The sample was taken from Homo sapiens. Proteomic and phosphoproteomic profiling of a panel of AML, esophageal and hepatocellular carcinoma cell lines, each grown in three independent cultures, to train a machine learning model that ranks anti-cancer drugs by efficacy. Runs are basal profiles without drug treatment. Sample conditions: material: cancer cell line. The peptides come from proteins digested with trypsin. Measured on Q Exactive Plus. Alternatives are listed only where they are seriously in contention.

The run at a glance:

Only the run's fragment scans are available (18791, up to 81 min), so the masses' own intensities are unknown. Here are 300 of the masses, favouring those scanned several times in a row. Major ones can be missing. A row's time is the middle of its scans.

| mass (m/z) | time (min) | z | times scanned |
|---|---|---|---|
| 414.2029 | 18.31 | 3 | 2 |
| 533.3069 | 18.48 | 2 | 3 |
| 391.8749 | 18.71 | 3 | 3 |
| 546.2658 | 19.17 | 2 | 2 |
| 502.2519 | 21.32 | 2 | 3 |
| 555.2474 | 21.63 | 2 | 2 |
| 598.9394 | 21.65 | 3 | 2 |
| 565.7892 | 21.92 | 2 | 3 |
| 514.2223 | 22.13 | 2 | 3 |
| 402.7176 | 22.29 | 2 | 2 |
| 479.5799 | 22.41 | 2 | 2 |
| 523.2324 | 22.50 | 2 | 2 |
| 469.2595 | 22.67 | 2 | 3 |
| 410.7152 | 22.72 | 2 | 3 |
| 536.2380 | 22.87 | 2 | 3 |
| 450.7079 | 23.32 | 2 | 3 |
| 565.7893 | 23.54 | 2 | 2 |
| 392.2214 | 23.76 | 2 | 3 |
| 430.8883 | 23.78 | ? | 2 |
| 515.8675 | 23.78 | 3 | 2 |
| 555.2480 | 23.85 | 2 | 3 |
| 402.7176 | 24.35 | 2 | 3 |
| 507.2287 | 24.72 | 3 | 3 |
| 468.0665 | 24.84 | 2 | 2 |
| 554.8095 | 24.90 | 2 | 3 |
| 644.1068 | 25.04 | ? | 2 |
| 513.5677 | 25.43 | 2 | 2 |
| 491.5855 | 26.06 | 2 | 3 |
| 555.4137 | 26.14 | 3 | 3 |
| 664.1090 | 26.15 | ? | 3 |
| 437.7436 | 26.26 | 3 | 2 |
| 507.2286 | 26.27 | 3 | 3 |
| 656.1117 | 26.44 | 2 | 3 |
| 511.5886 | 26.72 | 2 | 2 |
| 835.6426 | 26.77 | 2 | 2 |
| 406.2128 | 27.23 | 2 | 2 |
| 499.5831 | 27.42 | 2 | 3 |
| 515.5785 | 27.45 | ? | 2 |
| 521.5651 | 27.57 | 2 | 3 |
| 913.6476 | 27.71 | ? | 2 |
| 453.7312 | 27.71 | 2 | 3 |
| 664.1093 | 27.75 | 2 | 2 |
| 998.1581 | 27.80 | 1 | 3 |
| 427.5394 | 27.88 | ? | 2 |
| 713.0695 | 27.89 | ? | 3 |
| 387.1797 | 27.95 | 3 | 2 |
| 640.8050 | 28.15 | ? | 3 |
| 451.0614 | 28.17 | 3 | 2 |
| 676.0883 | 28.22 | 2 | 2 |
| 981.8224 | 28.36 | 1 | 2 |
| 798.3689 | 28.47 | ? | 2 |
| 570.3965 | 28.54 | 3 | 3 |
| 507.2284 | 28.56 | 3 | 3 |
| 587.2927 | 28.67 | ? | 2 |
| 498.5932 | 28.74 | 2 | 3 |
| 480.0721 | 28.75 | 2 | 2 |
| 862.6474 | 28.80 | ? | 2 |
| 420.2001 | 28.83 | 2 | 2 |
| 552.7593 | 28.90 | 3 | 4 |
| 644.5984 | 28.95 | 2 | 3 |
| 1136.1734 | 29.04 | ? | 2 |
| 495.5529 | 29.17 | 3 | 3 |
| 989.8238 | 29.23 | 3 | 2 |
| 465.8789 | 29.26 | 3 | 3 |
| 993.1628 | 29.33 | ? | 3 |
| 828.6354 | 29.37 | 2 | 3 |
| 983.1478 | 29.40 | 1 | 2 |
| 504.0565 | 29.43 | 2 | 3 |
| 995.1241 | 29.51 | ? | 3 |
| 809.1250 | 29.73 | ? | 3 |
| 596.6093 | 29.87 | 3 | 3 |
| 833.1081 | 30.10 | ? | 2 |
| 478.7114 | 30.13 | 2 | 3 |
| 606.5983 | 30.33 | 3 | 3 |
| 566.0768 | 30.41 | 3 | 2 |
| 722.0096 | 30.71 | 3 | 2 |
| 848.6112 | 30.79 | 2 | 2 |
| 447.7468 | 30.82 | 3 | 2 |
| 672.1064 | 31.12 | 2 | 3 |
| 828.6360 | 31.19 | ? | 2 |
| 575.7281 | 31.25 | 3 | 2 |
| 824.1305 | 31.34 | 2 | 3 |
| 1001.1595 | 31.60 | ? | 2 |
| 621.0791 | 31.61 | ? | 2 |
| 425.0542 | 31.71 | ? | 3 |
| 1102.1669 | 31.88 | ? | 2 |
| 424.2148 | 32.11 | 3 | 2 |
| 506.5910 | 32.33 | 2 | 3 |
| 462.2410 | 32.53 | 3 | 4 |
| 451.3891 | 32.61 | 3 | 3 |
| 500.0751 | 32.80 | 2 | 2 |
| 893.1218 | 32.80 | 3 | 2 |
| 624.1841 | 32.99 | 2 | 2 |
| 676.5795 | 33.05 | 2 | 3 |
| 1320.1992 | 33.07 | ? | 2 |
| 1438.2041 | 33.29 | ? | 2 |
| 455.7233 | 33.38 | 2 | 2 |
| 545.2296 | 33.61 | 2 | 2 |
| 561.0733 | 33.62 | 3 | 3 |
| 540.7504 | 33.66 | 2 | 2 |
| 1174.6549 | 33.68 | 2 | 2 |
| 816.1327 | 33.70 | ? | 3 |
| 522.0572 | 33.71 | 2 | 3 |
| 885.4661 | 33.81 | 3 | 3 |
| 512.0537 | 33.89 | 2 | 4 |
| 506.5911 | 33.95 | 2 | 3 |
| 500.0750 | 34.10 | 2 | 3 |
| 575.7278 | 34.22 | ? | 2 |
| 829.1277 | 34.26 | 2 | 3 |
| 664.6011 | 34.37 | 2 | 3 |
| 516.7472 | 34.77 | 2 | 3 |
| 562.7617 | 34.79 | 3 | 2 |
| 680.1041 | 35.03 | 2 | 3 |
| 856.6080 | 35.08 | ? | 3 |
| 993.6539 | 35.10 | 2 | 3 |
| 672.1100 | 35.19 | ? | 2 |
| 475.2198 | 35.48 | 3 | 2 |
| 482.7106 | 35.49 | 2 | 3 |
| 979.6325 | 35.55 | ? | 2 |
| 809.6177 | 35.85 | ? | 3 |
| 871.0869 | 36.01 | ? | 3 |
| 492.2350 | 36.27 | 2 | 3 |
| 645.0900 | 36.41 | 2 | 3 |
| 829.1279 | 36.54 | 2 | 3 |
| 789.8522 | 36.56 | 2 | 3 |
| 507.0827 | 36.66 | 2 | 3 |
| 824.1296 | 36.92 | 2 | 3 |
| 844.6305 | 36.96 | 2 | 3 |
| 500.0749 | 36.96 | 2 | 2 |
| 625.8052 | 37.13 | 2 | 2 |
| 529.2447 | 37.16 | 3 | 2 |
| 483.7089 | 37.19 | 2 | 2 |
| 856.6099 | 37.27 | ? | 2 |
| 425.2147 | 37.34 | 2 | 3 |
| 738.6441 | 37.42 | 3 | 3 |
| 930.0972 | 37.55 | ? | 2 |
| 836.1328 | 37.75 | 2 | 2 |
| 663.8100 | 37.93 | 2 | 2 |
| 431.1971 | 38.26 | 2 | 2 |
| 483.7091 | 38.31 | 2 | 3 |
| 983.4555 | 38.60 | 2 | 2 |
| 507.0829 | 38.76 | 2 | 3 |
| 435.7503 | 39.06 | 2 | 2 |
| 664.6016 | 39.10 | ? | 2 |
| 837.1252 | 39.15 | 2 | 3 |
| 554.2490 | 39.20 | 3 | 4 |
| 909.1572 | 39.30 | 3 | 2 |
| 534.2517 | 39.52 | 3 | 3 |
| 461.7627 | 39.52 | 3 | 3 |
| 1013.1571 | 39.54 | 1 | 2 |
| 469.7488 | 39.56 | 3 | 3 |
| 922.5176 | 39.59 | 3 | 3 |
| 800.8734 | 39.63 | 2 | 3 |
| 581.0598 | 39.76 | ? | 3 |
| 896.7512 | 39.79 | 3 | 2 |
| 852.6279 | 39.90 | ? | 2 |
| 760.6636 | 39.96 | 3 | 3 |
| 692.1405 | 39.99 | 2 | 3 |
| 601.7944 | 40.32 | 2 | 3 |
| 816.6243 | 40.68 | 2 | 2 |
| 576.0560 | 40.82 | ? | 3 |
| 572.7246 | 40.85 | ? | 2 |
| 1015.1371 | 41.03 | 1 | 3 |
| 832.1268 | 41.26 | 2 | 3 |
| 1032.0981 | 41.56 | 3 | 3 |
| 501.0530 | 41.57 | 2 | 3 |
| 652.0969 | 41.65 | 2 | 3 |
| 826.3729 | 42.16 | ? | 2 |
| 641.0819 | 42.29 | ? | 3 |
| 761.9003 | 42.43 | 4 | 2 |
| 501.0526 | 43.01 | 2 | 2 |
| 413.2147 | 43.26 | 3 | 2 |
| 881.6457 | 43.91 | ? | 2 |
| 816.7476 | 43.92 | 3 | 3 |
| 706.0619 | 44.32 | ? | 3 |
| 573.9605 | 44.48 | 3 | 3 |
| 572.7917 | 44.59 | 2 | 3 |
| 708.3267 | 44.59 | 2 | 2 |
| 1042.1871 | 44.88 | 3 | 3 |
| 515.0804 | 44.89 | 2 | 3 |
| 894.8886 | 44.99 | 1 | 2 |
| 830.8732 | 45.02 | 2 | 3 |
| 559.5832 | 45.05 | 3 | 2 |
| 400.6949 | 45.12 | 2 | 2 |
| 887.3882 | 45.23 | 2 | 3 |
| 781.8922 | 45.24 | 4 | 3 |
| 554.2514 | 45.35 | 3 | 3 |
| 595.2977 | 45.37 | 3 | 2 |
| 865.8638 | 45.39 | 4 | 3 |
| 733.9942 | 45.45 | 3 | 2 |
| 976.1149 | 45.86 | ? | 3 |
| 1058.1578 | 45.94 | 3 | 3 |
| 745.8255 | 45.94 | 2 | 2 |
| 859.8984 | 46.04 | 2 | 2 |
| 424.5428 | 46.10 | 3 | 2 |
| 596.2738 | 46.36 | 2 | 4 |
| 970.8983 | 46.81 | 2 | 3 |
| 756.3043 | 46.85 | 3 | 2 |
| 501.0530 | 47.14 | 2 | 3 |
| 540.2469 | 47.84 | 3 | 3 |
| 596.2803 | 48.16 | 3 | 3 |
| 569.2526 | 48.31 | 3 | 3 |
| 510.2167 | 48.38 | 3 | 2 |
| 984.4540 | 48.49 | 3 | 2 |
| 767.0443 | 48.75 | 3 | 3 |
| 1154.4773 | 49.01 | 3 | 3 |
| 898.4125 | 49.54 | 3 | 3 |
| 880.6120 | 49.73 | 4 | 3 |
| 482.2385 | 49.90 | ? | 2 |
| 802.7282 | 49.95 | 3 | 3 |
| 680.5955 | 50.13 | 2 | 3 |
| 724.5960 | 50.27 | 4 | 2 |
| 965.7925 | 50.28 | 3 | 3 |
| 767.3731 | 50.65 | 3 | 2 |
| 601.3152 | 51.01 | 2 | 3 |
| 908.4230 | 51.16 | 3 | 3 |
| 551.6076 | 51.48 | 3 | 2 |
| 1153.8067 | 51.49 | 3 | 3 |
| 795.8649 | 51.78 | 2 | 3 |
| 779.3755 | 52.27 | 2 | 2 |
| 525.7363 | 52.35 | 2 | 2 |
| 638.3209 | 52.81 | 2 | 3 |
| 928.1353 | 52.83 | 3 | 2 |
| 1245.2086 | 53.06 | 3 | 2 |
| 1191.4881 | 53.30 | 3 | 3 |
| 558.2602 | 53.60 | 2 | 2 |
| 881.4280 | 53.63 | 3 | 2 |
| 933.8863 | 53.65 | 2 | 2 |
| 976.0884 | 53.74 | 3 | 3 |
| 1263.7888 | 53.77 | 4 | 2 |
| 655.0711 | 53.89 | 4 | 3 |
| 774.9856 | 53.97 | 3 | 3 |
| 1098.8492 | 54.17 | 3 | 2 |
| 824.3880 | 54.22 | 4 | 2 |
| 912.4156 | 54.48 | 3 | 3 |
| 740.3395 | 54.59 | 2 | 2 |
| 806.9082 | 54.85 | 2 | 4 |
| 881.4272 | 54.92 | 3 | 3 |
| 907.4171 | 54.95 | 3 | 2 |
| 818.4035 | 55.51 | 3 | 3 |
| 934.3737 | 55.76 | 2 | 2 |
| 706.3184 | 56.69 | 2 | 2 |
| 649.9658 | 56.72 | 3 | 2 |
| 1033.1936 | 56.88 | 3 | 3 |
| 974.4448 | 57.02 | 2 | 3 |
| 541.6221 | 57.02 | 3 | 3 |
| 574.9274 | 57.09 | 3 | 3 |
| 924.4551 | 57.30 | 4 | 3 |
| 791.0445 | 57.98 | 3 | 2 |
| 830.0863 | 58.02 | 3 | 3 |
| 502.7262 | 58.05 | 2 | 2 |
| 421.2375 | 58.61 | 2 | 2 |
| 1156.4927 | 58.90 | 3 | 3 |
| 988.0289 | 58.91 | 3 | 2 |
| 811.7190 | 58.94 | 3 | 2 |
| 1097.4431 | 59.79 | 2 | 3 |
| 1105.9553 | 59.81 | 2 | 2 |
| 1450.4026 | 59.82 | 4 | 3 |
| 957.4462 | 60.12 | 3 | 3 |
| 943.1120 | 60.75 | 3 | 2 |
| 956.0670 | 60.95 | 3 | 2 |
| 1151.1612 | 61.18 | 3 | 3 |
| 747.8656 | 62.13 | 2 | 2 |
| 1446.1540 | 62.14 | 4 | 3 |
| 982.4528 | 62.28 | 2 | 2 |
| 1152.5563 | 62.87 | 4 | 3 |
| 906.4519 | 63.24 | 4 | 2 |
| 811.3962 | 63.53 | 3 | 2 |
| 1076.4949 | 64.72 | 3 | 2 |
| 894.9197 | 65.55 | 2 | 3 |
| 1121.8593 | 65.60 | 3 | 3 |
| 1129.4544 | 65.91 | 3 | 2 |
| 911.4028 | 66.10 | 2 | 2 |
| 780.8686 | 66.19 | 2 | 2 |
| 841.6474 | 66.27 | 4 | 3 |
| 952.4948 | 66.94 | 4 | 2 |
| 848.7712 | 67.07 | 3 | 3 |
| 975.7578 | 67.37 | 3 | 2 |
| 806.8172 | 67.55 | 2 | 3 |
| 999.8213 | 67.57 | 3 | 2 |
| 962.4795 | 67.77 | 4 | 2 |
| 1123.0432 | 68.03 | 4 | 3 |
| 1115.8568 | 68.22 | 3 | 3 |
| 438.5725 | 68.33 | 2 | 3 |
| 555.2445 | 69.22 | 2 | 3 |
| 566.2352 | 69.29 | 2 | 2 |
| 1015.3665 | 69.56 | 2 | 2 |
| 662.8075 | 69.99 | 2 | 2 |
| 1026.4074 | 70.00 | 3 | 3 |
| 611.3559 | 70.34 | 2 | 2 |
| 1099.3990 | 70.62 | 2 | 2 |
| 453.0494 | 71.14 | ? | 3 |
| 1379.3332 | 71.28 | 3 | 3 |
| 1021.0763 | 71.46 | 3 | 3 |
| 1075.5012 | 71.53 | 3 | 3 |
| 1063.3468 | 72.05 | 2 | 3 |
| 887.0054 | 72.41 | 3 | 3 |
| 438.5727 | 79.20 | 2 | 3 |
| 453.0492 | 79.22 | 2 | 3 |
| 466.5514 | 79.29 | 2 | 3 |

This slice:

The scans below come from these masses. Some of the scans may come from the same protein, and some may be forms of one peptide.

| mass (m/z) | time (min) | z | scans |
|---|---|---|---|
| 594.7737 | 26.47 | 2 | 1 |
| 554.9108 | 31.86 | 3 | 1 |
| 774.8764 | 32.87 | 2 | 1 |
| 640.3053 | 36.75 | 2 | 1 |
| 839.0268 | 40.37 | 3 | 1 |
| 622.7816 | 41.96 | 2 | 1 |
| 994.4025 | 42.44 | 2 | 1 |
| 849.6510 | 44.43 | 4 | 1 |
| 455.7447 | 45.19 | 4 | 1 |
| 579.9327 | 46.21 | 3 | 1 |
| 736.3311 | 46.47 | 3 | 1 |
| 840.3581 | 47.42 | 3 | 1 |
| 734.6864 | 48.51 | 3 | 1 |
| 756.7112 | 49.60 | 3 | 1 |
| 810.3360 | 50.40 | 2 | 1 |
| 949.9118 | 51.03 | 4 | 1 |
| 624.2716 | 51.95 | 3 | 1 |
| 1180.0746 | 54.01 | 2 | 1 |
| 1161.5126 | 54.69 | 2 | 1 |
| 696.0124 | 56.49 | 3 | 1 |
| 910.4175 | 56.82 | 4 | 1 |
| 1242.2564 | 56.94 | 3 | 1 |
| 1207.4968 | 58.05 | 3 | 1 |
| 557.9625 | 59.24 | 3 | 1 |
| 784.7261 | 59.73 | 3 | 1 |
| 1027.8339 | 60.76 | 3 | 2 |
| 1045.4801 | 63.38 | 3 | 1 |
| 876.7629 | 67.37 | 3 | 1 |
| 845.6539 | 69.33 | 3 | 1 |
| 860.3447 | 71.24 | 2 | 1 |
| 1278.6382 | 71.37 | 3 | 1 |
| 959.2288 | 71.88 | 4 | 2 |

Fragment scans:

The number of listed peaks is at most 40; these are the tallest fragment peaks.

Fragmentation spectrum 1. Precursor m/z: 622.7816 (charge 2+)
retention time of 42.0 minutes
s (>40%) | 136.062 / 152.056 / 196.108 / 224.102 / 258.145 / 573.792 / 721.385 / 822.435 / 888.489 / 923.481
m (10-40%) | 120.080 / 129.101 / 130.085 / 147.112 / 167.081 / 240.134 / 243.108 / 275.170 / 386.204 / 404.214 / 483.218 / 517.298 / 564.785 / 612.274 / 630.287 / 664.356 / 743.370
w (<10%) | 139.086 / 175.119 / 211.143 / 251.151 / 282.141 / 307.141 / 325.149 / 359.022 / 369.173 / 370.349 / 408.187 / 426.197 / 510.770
Rank 1: GS(ph)PTTGFIEQK
Certainty: 99%
Other candidates: none in contention
From: Protein FAM83H (FAM83H, Q6ZRV2)
Labelled peaks:
  923.481 y8+
  822.435 y7+
  573.792 parent-H3PO4++
  258.145 y2-NH3+
  721.385 y6+
  224.102 b3-H3PO4+
  129.101 y1-H2O+
  275.170 y2+
  630.287 b7-H3PO4+
  147.112 y1+
  517.298 y4+
  404.214 y3+
  386.204 y3-H2O+
  130.085 y1-NH3+
  743.370 b8-H3PO4+
  483.218 b6-H3PO4+
  664.356 y5+
  120.080 Imm-F
  510.770 y9++
  426.197 b5-H3PO4+
  325.149 b4-H3PO4+

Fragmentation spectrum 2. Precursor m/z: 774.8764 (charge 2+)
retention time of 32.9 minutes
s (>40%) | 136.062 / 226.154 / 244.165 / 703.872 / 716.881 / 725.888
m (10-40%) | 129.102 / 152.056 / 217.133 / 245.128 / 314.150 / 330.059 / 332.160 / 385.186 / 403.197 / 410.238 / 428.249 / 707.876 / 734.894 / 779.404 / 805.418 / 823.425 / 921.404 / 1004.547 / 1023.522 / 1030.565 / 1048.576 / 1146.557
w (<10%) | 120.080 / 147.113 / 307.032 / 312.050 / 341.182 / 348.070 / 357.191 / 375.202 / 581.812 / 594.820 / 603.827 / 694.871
Rank 1: PFSAPKPQTS(ph)PSPK
Certainty: 85%
Other candidates: PFSAPKPQT(ph)SPSPK, 10%
Same sequence; the site is what is uncertain.
From: Adenylyl cyclase-associated protein 1 (CAP1, Q01518)
Labelled peaks (first sequence):
  244.165 y2+
  226.154 y2-H2O+
  725.888 parent-H3PO4++
  217.133 a2+
  428.249 y4+
  332.160 b3+
  245.128 b2+
  921.404 y8+
  385.186 b4-H2O+
  1048.576 y10-H3PO4+
  1146.557 y10+
  314.150 b3-H2O+
  1023.522 b10-H3PO4+
  129.102 y1-H2O+
  823.425 y8-H3PO4+
  403.197 b4+
  410.238 y4-H2O+
  603.827 y12-H3PO4++
  375.202 a4+
  147.113 y1+
  120.080 Imm-F

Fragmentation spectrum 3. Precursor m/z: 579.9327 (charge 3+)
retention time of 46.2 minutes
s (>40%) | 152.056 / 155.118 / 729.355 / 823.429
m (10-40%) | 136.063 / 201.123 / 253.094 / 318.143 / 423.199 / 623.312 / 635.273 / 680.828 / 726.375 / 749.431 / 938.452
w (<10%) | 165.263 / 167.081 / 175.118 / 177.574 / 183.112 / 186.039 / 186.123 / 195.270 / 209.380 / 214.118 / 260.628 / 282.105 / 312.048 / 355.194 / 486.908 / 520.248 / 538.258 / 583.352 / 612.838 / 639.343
Rank 1: no reliable match

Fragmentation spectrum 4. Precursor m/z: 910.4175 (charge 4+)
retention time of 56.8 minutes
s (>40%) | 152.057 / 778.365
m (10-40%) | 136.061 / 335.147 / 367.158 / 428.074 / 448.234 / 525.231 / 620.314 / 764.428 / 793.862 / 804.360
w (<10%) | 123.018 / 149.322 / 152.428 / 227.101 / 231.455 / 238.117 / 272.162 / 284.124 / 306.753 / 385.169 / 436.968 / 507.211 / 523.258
Rank 1: LASPSGSTSSGLEVVAPEGTSAPGGGPGTLDDS(ph)ATIC(cam)R
Certainty: 55%
Other candidates: none in contention
From: Transcription intermediary factor 1-beta (TRIM28, Q13263), if the peptide is right
Labelled peaks:
  778.365 y16-H3PO4++
  804.360 y7-H3PO4+
  335.147 y2+
  448.234 y3+
  620.314 y5+
  284.124 int PEG
  272.162 b3+
  385.169 int PEGT

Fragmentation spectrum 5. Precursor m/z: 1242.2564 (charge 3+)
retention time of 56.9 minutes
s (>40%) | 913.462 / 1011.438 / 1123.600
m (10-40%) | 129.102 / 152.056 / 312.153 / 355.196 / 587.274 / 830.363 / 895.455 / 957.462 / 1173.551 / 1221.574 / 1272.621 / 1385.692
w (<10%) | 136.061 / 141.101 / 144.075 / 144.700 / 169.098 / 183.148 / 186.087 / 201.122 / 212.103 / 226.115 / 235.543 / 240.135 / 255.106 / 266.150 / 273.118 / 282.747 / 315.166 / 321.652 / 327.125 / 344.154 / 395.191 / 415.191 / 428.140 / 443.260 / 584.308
Rank 1: VGGTKPAGGDFGEVLNSAANASATTTEPLPEKTQES(ph)L
Certainty: 85%
Other candidates: VGGTKPAGGDFGEVLNSAANASATTTEPLPEKT(ph)QESL, 5%
Same sequence; the site is what is uncertain.
From: Tumor protein D52 (TPD52, P55327)
Labelled peaks (first sequence):
  913.462 y8-H3PO4+
  1123.600 y10-H3PO4+
  1011.438 y8+
  1221.574 y10+
  1173.551 b13+
  1272.621 b14+
  129.102 a2+
  957.462 b21++
  355.196 int PEK
  587.274 b13++
  1385.692 b15+
  443.260 b5+
  315.166 b4+
  344.154 int NSAA
  201.122 y2-H3PO4+
  428.140 y3+
  255.106 int NSA-H2O
  169.098 int PA
  273.118 int NSA
  141.101 int PA-CO
  186.087 int AN

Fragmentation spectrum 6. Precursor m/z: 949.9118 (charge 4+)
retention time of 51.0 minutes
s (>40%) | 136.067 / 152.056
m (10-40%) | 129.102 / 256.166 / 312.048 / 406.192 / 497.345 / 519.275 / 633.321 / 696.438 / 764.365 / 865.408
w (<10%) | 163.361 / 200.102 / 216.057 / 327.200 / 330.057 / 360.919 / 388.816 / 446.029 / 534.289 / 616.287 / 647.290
Rank 1: KAALLAQYADVTDEEDEADEKDDS(ph)GATTMNIGSDK
Certainty: 30%
Other candidates: KAALLAQYADVT(ph)DEEDEADEKDDSGATTMNIGSDK, 15%; KAALLAQYADVTDEEDEADEKDDSGAT(ph)TMNIGSDK, 5%; KAALLAQY(ph)ADVTDEEDEADEKDDSGATTMNIGSDK, 5%
Same sequence; the site is what is uncertain.
From: Coiled-coil domain-containing protein 43 (CCDC43, Q96MW1), if the peptide is right
Labelled peaks (first sequence):
  633.321 y6+
  129.102 y1-H2O+
  865.408 y8+
  764.365 y7+
  696.438 b7+
  406.192 y4+
  256.166 int AAL
  519.275 y5+
  497.345 b5+
  616.287 y6-NH3+

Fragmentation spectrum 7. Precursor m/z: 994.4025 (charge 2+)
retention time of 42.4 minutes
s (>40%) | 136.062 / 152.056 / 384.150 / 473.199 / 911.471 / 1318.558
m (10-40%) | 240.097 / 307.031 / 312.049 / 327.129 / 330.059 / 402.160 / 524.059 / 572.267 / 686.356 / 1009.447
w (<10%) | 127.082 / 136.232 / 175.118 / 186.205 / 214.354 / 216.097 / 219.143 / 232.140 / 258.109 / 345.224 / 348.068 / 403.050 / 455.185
Rank 1: (ac)-SQSGAVSC(cam)C(cam)PGATNGS(ph)LGR
Certainty: 65%
Other candidates: (ac)-SQSGAVSC(cam)C(cam)PGAT(ph)NGSLGR, 35%
Same sequence; the site is what is uncertain.
From: Epidermal growth factor receptor kinase substrate 8-like protein 2 (EPS8L2, Q9H6S3)
Labelled peaks (first sequence):
  1318.558 y13-H3PO4+
  473.199 b5+
  911.471 y10-H3PO4+
  384.150 b4-H2O+
  402.160 b4+
  240.097 b2-H2O+
  686.356 y7-H3PO4+
  1009.447 y10+
  572.267 b6+
  327.129 b3-H2O+
  232.140 y2+
  455.185 b5-H2O+
  258.109 b2+
  345.224 y3+
  216.097 int QS
  175.118 y1+

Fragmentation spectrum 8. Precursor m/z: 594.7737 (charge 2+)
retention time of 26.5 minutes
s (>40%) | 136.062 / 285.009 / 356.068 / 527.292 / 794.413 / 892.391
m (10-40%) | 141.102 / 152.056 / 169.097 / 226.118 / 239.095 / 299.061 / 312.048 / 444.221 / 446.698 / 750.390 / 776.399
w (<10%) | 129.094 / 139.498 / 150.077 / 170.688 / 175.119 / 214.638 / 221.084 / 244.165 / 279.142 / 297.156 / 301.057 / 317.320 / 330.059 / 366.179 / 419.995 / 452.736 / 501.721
Rank 1: APQPTS(ph)PPASR
Certainty: 75%
Other candidates: APQPT(ph)SPPASR, 15%
Same sequence; the site is what is uncertain.
From: Probable E3 ubiquitin-protein ligase DTX2 (DTX2, Q86UW9)
Labelled peaks (first sequence):
  527.292 y5+
  794.413 y8-H3PO4+
  892.391 y8+
  226.118 int PQ
  446.698 y8++
  141.102 a2+
  169.097 b2+
  501.721 y9-H2O++
  175.119 y1+
  297.156 b3+
  279.142 b3-H2O+

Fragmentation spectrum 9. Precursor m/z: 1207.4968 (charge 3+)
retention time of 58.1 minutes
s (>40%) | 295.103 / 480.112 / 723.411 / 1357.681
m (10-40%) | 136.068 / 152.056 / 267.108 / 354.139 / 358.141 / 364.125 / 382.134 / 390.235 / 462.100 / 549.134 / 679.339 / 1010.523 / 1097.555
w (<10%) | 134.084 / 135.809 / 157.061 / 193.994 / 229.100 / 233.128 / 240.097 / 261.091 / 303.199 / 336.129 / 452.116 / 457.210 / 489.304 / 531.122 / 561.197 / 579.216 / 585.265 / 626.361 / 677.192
Rank 1: (pyro)-QGS(ph)GSSQPMEVQEGYGFGSGDDPYSSAEPHVSGVK
Certainty: 90%
Other candidates: none in contention
From: Transcription intermediary factor 1-beta (TRIM28, Q13263)
Labelled peaks:
  723.411 y7+
  1357.681 y13+
  295.103 b4-H3PO4+
  480.112 b5+
  382.134 b5-H3PO4+
  390.235 y4+
  462.100 b5-H2O+
  358.141 int PME
  1097.555 y11+
  549.134 b6-H2O+
  1010.523 y10+
  679.339 y13++
  489.304 y5+
  457.210 int PMEV
  626.361 y6+
  585.265 int PMEVQ
  452.116 a5+
  677.192 b7-H2O+
  229.100 int PM
  261.091 int ME
  303.199 y3+

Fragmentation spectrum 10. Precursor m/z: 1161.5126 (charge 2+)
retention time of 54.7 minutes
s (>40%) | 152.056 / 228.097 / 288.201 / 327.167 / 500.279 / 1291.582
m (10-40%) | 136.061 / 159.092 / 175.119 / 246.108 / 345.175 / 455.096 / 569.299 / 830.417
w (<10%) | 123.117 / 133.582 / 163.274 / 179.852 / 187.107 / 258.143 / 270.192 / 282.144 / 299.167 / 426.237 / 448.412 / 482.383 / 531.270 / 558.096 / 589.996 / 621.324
Rank 1: SASVVSSDSISTSADNFS(ph)PDLR
Certainty: 90%
Other candidates: none in contention
From: Phosphatidylinositol-3,5-bisphosphate 3-phosphatase MTMR2 (MTMR2, Q13614)
Labelled peaks:
  288.201 y2+
  327.167 b4-H2O+
  1291.582 y12-H3PO4+
  500.279 y4+
  228.097 b3-H2O+
  830.417 y7-H3PO4+
  345.175 b4+
  175.119 y1+
  246.108 b3+
  569.299 y5-H3PO4+
  426.237 b5-H2O+
  258.143 int ASV
  187.107 int SV
  531.270 b6+
  270.192 y2-H2O+

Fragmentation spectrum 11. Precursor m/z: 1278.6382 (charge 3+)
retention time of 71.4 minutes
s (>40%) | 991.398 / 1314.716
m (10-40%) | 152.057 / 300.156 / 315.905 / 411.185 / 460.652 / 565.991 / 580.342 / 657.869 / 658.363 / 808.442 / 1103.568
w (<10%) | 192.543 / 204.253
Rank 1: LQGELLPTYTHYLPPGS(ph)PTPYNPPLAGAPMPLTHL
Certainty: 20%
Other candidates: LQGELLPTYTHYLPPGSPT(ph)PYNPPLAGAPMPLTHL, 15%; LQGELLPTYTHY(ph)LPPGSPTPYNPPLAGAPMPLTHL, 10%; LQGELLPTY(ph)THYLPPGSPTPYNPPLAGAPMPLTHL, 5%
Same sequence; the site is what is uncertain.
From: Transcription factor SOX-15 (SOX15, O60248), if the peptide is right
Labelled peaks (first sequence):
  1314.716 y13+
  808.442 y7+
  300.156 int GEL
  580.342 y5+
  657.869 y13++
  411.185 b4-NH3+

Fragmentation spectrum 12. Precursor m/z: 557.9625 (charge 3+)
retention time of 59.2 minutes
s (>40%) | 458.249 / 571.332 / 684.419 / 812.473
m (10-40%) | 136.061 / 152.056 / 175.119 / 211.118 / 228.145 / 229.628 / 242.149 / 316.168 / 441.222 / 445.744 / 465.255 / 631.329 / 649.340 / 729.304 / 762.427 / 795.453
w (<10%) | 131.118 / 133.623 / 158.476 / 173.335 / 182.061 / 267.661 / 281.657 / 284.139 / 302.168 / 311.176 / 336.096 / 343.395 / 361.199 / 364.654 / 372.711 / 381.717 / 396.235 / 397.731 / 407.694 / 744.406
Rank 1: ARPAS(ph)PSLQLLPWR
Certainty: 99%
Other candidates: none in contention
From: RelA-associated inhibitor (PPP1R13L, Q8WUF5)
Labelled peaks:
  458.249 y3+
  684.419 y5+
  571.332 y4+
  812.473 y6+
  729.304 b7-H2O+
  465.255 b5-H3PO4+
  649.340 b7-H3PO4+
  175.119 y1+
  441.222 y3-NH3+
  445.744 b9-H3PO4++
  762.427 b8-H3PO4+
  211.118 b2-NH3+
  795.453 y6-NH3+
  228.145 b2+
  229.628 y3++
  242.149 int LQ
  361.199 y2+
  381.717 b8-H3PO4++
  396.235 b4+
  284.139 int PW
  281.657 b6-H3PO4++
  336.096 int PAS(ph)

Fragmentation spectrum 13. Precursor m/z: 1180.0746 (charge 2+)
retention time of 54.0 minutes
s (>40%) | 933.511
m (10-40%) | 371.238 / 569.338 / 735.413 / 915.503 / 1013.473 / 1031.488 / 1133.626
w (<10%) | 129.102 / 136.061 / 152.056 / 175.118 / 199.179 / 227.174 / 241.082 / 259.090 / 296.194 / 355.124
Rank 1: LLEENETEAVTVPTPS(ph)PTPVR
Certainty: 85%
Other candidates: none in contention
From: BAR/IMD domain-containing adapter protein 2-like 1 (BAIAP2L1, Q9UHR4)
Labelled peaks:
  933.511 y9-H3PO4+
  735.413 y7-H3PO4+
  1013.473 y9-H2O+
  1031.488 y9+
  569.338 y5+
  1133.626 y11-H3PO4+
  371.238 y3+
  227.174 b2+
  199.179 a2+
  241.082 int EE-H2O
  175.118 y1+
  259.090 int EE

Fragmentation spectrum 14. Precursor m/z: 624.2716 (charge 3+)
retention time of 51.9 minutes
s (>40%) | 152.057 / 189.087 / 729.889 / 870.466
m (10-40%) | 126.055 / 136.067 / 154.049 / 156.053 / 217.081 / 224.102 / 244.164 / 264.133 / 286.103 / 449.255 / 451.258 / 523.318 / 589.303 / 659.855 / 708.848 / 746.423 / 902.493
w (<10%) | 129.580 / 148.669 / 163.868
Rank 1: SES(ph)APTLHPYSPLS(ph)PK
Certainty: 70%
Other candidates: SES(ph)APTLHPYS(ph)PLSPK, 10%; S(ph)ESAPTLHPYSPLS(ph)PK, 10%
Same sequence; the site is what is uncertain.
From: RelA-associated inhibitor (PPP1R13L, Q8WUF5)
Labelled peaks (first sequence):
  870.466 y8-H3PO4+
  189.087 a2+
  286.103 b3-H3PO4+
  659.855 y12-H3PO4++
  217.081 b2+
  523.318 y5-H3PO4+
  708.848 y12++
  244.164 y2+

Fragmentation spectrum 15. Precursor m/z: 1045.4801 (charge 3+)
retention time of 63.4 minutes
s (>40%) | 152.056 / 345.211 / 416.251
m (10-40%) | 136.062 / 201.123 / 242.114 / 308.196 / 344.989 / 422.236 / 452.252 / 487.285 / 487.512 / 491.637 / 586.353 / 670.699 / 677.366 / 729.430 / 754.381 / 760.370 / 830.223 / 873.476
Rank 1: GSPPLPAGPVPSQDITLS(ph)S(ph)EEEAEVAAPTK
Certainty: 25%
Other candidates: GSPPLPAGPVPS(ph)QDITLS(ph)SEEEAEVAAPTK, 20%; GSPPLPAGPVPSQDIT(ph)LSS(ph)EEEAEVAAPTK, 15%; GSPPLPAGPVPS(ph)QDITLSS(ph)EEEAEVAAPTK, 15%
Same sequence; the site is what is uncertain.
From: Rab-like protein 6 (RABL6, Q3YEC7), if the peptide is right
Labelled peaks (first sequence):
  345.211 y3+
  416.251 y4+
  487.285 y5+
  873.476 b10+
  452.252 b5+
  586.353 y6+
  308.196 int PPL
  677.366 b8+
  422.236 int PAGPV
  242.114 b3+

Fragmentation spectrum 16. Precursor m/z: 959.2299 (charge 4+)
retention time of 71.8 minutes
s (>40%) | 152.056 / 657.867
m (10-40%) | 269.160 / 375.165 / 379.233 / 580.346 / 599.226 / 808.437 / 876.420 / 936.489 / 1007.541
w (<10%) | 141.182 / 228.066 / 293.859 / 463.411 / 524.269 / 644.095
Rank 1: LQGELLPTYTHYLPPGS(ph)PTPYNPPLAGAPMPLTHL
Certainty: 20%
Other candidates: LQGELLPTYTHYLPPGSPT(ph)PYNPPLAGAPMPLTHL, 10%; LQGELLPTYTHY(ph)LPPGSPTPYNPPLAGAPMPLTHL, 5%; LQGELLPTY(ph)THYLPPGSPTPYNPPLAGAPMPLTHL, 5%
Same sequence; the site is what is uncertain.
From: Transcription factor SOX-15 (SOX15, O60248), if the peptide is right
Labelled peaks (first sequence):
  657.867 y13++
  375.165 int PYN
  580.346 y5+
  269.160 y2+
  808.437 y7+
  936.489 y9+
  1007.541 y10+
  379.233 int PPLA
  524.269 b5-NH3+

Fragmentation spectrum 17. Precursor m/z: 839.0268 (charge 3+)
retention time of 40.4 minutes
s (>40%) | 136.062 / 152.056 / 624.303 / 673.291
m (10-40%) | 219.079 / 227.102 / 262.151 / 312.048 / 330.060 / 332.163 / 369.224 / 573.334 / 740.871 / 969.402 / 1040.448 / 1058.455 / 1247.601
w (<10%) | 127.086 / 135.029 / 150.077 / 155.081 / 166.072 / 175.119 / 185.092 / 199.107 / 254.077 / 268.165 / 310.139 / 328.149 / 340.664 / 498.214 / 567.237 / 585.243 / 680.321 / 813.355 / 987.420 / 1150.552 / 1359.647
Rank 1: HTGMASIDSSAPETTSDSS(ph)PTLSR
Certainty: 50%
Other candidates: HTGMASIDSSAPETTSDS(ph)SPTLSR, 15%; HTGMASIDSSAPETTS(ph)DSSPTLSR, 10%; HTGMASIDSSAPETT(ph)SDSSPTLSR, 5%
Same sequence; the site is what is uncertain.
From: Zinc finger SWIM domain-containing protein 8 (ZSWIM8, A7E2V4)
Labelled peaks (first sequence):
  573.334 y5+
  1058.455 b11+
  1040.448 b11-H2O+
  969.402 b10-H2O+
  262.151 y2+
  585.243 b6+
  1359.647 y13-H3PO4+
  813.355 b8+
  680.321 b7-H2O+
  567.237 b6-H2O+
  498.214 b5+
  987.420 b10+
  328.149 int PET
  175.119 y1+
  340.664 b7-H2O++
  310.139 int PET-H2O

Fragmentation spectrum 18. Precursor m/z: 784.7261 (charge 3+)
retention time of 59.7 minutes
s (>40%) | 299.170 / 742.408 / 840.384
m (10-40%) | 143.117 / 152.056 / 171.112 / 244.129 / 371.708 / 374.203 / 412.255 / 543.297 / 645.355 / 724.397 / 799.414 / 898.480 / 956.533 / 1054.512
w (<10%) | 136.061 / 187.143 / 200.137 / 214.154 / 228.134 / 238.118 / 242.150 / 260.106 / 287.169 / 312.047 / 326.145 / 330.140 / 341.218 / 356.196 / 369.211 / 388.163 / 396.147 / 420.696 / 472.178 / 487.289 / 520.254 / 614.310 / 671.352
Rank 1: AVQLMQQVASNGATLPSALSAS(ph)K
Certainty: 80%
Other candidates: AVQLMQQVASNGATLPSALS(ph)ASK, 20%
Same sequence; the site is what is uncertain.
From: BAR/IMD domain-containing adapter protein 2 (BAIAP2, Q9UQB8)
Labelled peaks (first sequence):
  742.408 y8-H3PO4+
  840.384 y8+
  299.170 b3+
  371.708 y8-H3PO4++
  171.112 b2+
  412.255 b4+
  956.533 y10-H3PO4+
  898.480 b8+
  799.414 b7+
  143.117 a2+
  374.203 y4-H3PO4+
  543.297 b5+
  1054.512 y10+
  645.355 y7-H3PO4+
  671.352 b6+
  260.106 int MQ
  487.289 y5-H3PO4+
  472.178 y4+
  388.163 int MQQ
  228.134 int VQ
  369.211 int LPSA
  420.696 y8++
  287.169 y3-H3PO4+
  330.140 int ASNG
  214.154 int QL-CO
  242.150 int QL
  341.218 int VQL
  200.137 int VQ-CO

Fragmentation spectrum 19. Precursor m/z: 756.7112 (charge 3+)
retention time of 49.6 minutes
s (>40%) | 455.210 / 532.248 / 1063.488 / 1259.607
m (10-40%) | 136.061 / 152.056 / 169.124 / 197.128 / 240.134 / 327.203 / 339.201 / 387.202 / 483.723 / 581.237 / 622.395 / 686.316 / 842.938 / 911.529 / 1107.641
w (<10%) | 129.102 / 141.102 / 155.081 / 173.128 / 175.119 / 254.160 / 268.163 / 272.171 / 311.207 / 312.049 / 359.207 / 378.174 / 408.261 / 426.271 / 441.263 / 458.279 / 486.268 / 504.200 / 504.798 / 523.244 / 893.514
Rank 1: VPAAFPTKVPVPGPGS(ph)GGNGPER
Certainty: 98%
Other candidates: none in contention
From: Protein FAM83H (FAM83H, Q6ZRV2)
Labelled peaks:
  532.248 y12-H3PO4++
  1063.488 y12-H3PO4+
  455.210 y10-H3PO4++
  1259.607 y14-H3PO4+
  581.237 y12++
  240.134 int PAA
  1107.641 b11+
  842.938 y18-H3PO4++
  911.529 b9+
  387.202 int PAAF
  327.203 int PTK
  483.723 y11-H3PO4++
  686.316 y7+
  197.128 b2+
  339.201 b4+
  426.271 int PTKV
  486.268 b5+
  311.207 a4+
  504.200 y10++
  893.514 b9-H2O+
  175.119 y1+
  155.081 int PG
  504.798 b10++
  268.163 b3+
  378.174 y8-H3PO4++

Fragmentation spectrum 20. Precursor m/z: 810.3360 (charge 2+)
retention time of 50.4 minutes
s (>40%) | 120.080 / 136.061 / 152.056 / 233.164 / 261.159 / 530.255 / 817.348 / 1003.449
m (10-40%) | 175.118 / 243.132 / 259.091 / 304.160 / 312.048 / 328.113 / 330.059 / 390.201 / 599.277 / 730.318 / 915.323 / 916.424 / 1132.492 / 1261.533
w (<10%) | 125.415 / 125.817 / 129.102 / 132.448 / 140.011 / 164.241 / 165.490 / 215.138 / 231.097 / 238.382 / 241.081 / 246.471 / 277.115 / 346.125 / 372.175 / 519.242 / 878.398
Rank 1: FLEESVSMS(ph)PEER
Certainty: 99%
Other candidates: none in contention
From: Ubiquitin carboxyl-terminal hydrolase isozyme L3 (UCHL3, P15374)
Labelled peaks:
  817.348 y7-H3PO4+
  233.164 a2+
  120.080 Imm-F
  530.255 y4+
  1003.449 y9-H3PO4+
  261.159 b2+
  1261.533 y11-H3PO4+
  730.318 y6-H3PO4+
  1132.492 y10-H3PO4+
  915.323 y7+
  599.277 y5-H3PO4+
  304.160 y2+
  390.201 b3+
  328.113 int EES-H2O
  259.091 int EE
  175.118 y1+
  243.132 int LE
  241.081 int EE-H2O
  519.242 b4+
  346.125 int EES
  231.097 int EE-CO
  372.175 int LEE
  215.138 int LE-CO

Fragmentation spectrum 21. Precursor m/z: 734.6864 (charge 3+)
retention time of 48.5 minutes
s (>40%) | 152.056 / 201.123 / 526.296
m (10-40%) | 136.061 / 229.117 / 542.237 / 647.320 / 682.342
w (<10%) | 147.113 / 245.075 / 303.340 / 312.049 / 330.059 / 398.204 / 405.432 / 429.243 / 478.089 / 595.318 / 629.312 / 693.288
Rank 1: DLGTQNHTSELILSS(ph)PPGQK
Certainty: 80%
Other candidates: DLGTQNHTSELILS(ph)SPPGQK, 10%
Same sequence; the site is what is uncertain.
From: Microtubule-associated tumor suppressor 1 (MTUS1, Q9ULD2)
Labelled peaks (first sequence):
  526.296 y5+
  201.123 a2+
  682.342 y7-H3PO4+
  229.117 b2+
  542.237 b10++
  595.318 y6-H3PO4+
  693.288 y6+
  429.243 y4+
  147.113 y1+

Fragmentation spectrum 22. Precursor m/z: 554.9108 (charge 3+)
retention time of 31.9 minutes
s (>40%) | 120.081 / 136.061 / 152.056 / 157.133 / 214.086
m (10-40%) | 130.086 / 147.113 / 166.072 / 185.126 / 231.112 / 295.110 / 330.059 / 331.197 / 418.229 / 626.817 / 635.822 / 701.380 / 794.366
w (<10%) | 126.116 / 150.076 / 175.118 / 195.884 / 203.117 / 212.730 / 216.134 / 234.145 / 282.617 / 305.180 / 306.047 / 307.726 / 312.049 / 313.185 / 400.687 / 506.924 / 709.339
Rank 1: FM(ox)EQSRS(ph)PSVSPSK
Certainty: 75%
Other candidates: FM(ox)EQS(ph)RSPSVSPSK, 20%
Same sequence; the site is what is uncertain.
From: Syndetin (VPS50, Q96JG6)
Labelled peaks (first sequence):
  120.081 Imm-F
  331.197 y3+
  635.822 y12-H3PO4++
  701.380 y7+
  231.112 b2-CH4SO+
  130.086 y1-NH3+
  147.113 y1+
  418.229 y4+
  295.110 b2+
  709.339 y13-H3PO4++
  313.185 y3-H2O+
  234.145 y2+
  216.134 y2-H2O+

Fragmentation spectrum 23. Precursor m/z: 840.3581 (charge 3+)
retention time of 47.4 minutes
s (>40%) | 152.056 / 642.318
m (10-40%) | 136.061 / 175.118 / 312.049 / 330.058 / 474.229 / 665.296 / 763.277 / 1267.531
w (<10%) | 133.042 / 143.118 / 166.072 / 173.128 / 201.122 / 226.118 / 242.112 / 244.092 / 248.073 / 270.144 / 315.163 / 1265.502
Rank 1: SPGAS(ph)VSSSLTSLC(cam)SSSSDPAPSDR
Certainty: 10%
Other candidates: SPGASVS(ph)SSLTSLC(cam)SSSSDPAPSDR, 10%; SPGASVSSS(ph)LTSLC(cam)SSSSDPAPSDR, 5%; SPGASVSS(ph)SLTSLC(cam)SSSSDPAPSDR, 5%
Same sequence; the site is what is uncertain.
From: NHS-like protein 3 (NHSL3, Q9P206), if the peptide is right
Labelled peaks (first sequence):
  642.318 y6+
  474.229 y4+
  175.118 y1+
  1265.502 y12+
  133.042 Imm-C(cam)
  242.112 b3+
  226.118 int PGA

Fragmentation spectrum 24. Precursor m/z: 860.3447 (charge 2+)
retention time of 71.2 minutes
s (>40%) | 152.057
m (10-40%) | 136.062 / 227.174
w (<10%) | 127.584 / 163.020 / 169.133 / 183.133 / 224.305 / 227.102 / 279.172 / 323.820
Rank 1: ILENSEDSS(ph)PEC(cam)LF
Certainty: 45%
Other candidates: ILENSEDS(ph)SPEC(cam)LF, 10%; ILENS(ph)EDSSPEC(cam)LF, 5%
Same sequence; the site is what is uncertain.
From: Lymphoid-specific helicase (HELLS, Q9NRZ9), if the peptide is right
Labelled peaks (first sequence):
  227.174 b2+
  279.172 y2+

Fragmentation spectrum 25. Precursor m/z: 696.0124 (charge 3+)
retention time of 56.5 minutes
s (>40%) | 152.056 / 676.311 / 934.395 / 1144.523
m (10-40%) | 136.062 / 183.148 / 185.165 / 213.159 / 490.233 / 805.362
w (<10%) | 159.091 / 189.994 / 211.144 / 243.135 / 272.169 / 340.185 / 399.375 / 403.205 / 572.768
Rank 1: LVANDSQLTPLEEWSNNR
Certainty: 90%
Other candidates: none in contention
From: Outer kinetochore KNL1 complex subunit KNL1 (KNL1, Q8NG31)
Labelled peaks:
  1144.523 y9+
  934.395 y7+
  676.311 y5+
  490.233 y4+
  805.362 y6+
  183.148 int PL-CO
  185.165 a2+
  213.159 b2+
  572.768 y9++
  211.144 int PL
  159.091 Imm-W
  340.185 int PLE
  403.205 y3+
  243.135 int LE

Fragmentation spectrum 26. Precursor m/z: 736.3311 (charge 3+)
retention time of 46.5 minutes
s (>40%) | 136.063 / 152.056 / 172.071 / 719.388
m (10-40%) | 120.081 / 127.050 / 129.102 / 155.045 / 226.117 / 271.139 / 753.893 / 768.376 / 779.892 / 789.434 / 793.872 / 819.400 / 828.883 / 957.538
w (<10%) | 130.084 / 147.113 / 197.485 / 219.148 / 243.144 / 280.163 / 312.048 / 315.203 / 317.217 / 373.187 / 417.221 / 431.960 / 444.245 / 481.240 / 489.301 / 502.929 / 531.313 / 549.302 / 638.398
Rank 1: GNVFSS(ph)PTAAGT(ph)PNKETAGLK
Certainty: 65%
Other candidates: GNVFS(ph)SPTAAGT(ph)PNKETAGLK, 20%
Same sequence; the site is what is uncertain.
From: Isoform 4 of Caldesmon (CALD1, Q05682-4) (or a close relative)
Labelled peaks (first sequence):
  172.071 b2+
  719.388 y15-H3PO4++
  957.538 y9+
  271.139 b3+
  768.376 y15++
  120.081 Imm-F
  155.045 b2-NH3+
  129.102 y1-H2O+
  489.301 y5+
  147.113 y1+
  243.144 a3+
  549.302 y11-H3PO4++
  317.217 y3+

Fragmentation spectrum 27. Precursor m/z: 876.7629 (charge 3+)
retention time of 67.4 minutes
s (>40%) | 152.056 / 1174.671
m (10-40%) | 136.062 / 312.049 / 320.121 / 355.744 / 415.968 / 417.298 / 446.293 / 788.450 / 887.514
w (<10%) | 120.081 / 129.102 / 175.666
Rank 1: AC(cam)RT(ph)PESFLGPSASSLVNLDSLVK
Certainty: 35%
Other candidates: AC(cam)RTPES(ph)FLGPSASSLVNLDSLVK, 15%; AC(cam)RTPESFLGPS(ph)ASSLVNLDSLVK, 5%
Same sequence; the site is what is uncertain.
From: Epsin-3 (EPN3, Q9H201), if the peptide is right
Labelled peaks (first sequence):
  1174.671 y11+
  887.514 y8+
  788.450 y7+
  446.293 y4+
  120.081 Imm-F
  129.102 y1-H2O+

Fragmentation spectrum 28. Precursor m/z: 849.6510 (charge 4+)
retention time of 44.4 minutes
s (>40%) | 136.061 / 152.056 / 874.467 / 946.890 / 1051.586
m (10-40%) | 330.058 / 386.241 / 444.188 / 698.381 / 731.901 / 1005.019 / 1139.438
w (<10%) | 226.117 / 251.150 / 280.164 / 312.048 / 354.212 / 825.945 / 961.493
Rank 1: ATS(ph)PLC(cam)TSTASMVSSSPSTPSNIPQKPSQPAAK
Certainty: 50%
Other candidates: ATSPLC(cam)TS(ph)TASMVSSSPSTPSNIPQKPSQPAAK, 10%; ATSPLC(cam)TST(ph)ASMVSSSPSTPSNIPQKPSQPAAK, 5%; ATSPLC(cam)T(ph)STASMVSSSPSTPSNIPQKPSQPAAK, 5%
Same sequence; the site is what is uncertain.
From: CAP-Gly domain-containing linker protein 1 (CLIP1, P30622), if the peptide is right
Labelled peaks (first sequence):
  874.467 y17++
  1051.586 y10+
  731.901 y14++
  698.381 y7+
  1005.019 y20++
  1139.438 b11-H2O+
  386.241 y4+
  825.945 y16++
  961.493 y19++
  354.212 int PQK
  226.117 int PQ

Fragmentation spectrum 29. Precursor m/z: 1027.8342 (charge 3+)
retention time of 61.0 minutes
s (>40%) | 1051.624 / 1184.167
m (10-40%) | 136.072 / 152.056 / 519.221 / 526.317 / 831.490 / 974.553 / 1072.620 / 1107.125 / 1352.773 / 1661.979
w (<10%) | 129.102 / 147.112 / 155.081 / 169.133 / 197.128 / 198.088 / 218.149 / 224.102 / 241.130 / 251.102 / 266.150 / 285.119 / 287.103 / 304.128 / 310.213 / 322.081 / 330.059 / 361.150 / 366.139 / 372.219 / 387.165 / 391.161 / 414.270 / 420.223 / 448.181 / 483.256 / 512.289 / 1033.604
Rank 1: none found

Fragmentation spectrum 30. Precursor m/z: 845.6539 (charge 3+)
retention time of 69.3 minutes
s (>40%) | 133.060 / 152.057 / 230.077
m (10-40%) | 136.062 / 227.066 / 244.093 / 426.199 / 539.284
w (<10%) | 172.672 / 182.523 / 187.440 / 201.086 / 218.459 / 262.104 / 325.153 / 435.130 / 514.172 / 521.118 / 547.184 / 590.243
Rank 1: DNLTLWTSDS(ph)AGEEC(cam)DAAEGAEN
Certainty: 15%
Other candidates: DNLTLWTS(ph)DSAGEEC(cam)DAAEGAEN, 15%; DNLT(ph)LWTSDSAGEEC(cam)DAAEGAEN, 15%; DNLTLWT(ph)SDSAGEEC(cam)DAAEGAEN, 10%
Same sequence; the site is what is uncertain.
From: 14-3-3 protein theta (YWHAQ, P27348), if the peptide is right
Labelled peaks (first sequence):
  133.060 y1+
  230.077 b2+
  426.199 b4-H2O+
  539.284 b5-H2O+
  244.093 y2-H2O+
  201.086 int AE
  262.104 y2+
  590.243 y6+
  325.153 b3-H2O+

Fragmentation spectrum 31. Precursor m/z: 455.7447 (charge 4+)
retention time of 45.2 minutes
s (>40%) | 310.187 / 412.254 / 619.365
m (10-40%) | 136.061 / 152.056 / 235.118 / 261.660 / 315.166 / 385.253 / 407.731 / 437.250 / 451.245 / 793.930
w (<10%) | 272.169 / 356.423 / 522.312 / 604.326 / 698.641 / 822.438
Rank 1: ASTRPPTLS(ph)PIPHIPR
Certainty: 65%
Other candidates: AS(ph)TRPPTLSPIPHIPR, 10%; ASTRPPT(ph)LSPIPHIPR, 10%
Same sequence; the site is what is uncertain.
From: Retinoblastoma-associated protein (RB1, P06400)
Labelled peaks (first sequence):
  619.365 y5+
  310.187 y5++
  261.660 y4++
  385.253 y3+
  235.118 int PH
  451.245 parent-H2O++++
  522.312 y4+
  272.169 y2+
  822.438 y14-H2O++

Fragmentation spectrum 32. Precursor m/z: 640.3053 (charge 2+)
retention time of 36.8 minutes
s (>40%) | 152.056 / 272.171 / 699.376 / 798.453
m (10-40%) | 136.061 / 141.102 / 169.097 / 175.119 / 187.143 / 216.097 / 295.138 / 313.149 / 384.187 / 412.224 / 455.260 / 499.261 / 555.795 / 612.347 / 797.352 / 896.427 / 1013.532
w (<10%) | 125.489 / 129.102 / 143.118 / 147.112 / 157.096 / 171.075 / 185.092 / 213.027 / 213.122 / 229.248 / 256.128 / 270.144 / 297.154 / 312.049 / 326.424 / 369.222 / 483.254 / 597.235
Rank 1: APSQVSISAS(ph)PR
Certainty: 95%
Other candidates: none in contention
From: Neuron navigator 2 (NAV2, Q8IVL1)
Labelled peaks:
  699.376 y7-H3PO4+
  272.171 y2+
  1013.532 y10-H3PO4+
  499.261 y5-H3PO4+
  141.102 a2+
  797.352 y7+
  384.187 b4+
  313.149 int PSQ
  612.347 y6-H3PO4+
  169.097 b2+
  175.119 y1+
  216.097 int SQ
  896.427 y8+
  555.795 y11-H3PO4++
  295.138 int PSQ-H2O
  455.260 a5+
  185.092 int PS
  597.235 y5+
  483.254 b5+
  256.128 b3+
  157.096 int PS-CO

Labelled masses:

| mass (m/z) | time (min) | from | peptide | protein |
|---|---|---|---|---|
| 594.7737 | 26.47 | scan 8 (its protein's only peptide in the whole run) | APQPTS(ph)PPASR (site uncertain) | DTX2 (rests on one peptide) |
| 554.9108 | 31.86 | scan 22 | FM(ox)EQSRS(ph)PSVSPSK (site uncertain) | VPS50 |
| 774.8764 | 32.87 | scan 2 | PFSAPKPQTS(ph)PSPK (site uncertain) | CAP1 |
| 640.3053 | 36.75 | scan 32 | APSQVSISAS(ph)PR | NAV2 |
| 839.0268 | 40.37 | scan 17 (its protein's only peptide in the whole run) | HTGMASIDSSAPETTSDSS(ph)PTLSR (site uncertain) | ZSWIM8 (rests on one peptide) |
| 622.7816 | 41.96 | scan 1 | GS(ph)PTTGFIEQK | FAM83H |
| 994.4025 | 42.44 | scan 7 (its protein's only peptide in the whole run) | (ac)-SQSGAVSC(cam)C(cam)PGATNGS(ph)LGR (site uncertain) | EPS8L2 (rests on one peptide) |
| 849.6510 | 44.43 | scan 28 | ATS(ph)PLC(cam)TSTASMVSSSPSTPSNIPQKPSQPAAK (uncertain) | CLIP1, if the peptide is right |
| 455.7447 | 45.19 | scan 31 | ASTRPPTLS(ph)PIPHIPR (site uncertain) | RB1 |
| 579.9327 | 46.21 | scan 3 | unassigned | - |
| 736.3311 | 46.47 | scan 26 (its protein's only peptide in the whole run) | GNVFSS(ph)PTAAGT(ph)PNKETAGLK (site uncertain) | CALD1 (or a close relative) (rests on one peptide) |
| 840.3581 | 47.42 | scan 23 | SPGAS(ph)VSSSLTSLC(cam)SSSSDPAPSDR (only a guess) | NHSL3, if the peptide is right |
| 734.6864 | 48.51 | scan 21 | DLGTQNHTSELILSS(ph)PPGQK (site uncertain) | MTUS1 |
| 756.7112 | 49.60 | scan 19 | VPAAFPTKVPVPGPGS(ph)GGNGPER | FAM83H |
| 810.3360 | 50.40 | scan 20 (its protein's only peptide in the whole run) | FLEESVSMS(ph)PEER | UCHL3 (rests on one peptide) |
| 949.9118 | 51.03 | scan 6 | KAALLAQYADVTDEEDEADEKDDS(ph)GATTMNIGSDK (only a guess) | CCDC43, if the peptide is right |
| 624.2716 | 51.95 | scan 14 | SES(ph)APTLHPYSPLS(ph)PK (site uncertain) | PPP1R13L |
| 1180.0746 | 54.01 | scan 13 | LLEENETEAVTVPTPS(ph)PTPVR | BAIAP2L1 |
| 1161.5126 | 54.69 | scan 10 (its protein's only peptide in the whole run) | SASVVSSDSISTSADNFS(ph)PDLR | MTMR2 (rests on one peptide) |
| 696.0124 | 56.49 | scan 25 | LVANDSQLTPLEEWSNNR | KNL1 |
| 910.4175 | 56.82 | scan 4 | LASPSGSTSSGLEVVAPEGTSAPGGGPGTLDDS(ph)ATIC(cam)R (uncertain) | TRIM28, if the peptide is right |
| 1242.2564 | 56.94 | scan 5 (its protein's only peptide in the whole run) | VGGTKPAGGDFGEVLNSAANASATTTEPLPEKTQES(ph)L (site uncertain) | TPD52 (rests on one peptide) |
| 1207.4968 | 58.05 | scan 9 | (pyro)-QGS(ph)GSSQPMEVQEGYGFGSGDDPYSSAEPHVSGVK | TRIM28 |
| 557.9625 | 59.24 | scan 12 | ARPAS(ph)PSLQLLPWR | PPP1R13L |
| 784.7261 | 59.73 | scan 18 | AVQLMQQVASNGATLPSALSAS(ph)K (site uncertain) | BAIAP2 |
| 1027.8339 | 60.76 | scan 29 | unassigned | - |
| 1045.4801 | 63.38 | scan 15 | GSPPLPAGPVPSQDITLS(ph)S(ph)EEEAEVAAPTK (only a guess) | RABL6, if the peptide is right |
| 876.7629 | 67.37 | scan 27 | AC(cam)RT(ph)PESFLGPSASSLVNLDSLVK (only a guess) | EPN3, if the peptide is right |
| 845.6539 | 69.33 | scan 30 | DNLTLWTSDS(ph)AGEEC(cam)DAAEGAEN (only a guess) | YWHAQ, if the peptide is right |
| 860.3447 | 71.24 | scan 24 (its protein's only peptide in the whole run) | ILENSEDSS(ph)PEC(cam)LF (only a guess) | HELLS, if the peptide is right (rests on one peptide) |
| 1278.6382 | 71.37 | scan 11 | LQGELLPTYTHYLPPGS(ph)PTPYNPPLAGAPMPLTHL (only a guess) | SOX15, if the peptide is right |
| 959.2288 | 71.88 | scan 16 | LQGELLPTYTHYLPPGS(ph)PTPYNPPLAGAPMPLTHL (only a guess) | SOX15, if the peptide is right |

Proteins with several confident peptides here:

- Scans 1 and 19: 2 peptides of Protein FAM83H (FAM83H, Q6ZRV2). These scans cover residues 632-654 and 891-901 of its 1179 residues.
- Scans 12 and 14: 2 peptides of RelA-associated inhibitor (PPP1R13L, Q8WUF5). These scans cover residues 100-115 and 276-289 of its 828 residues.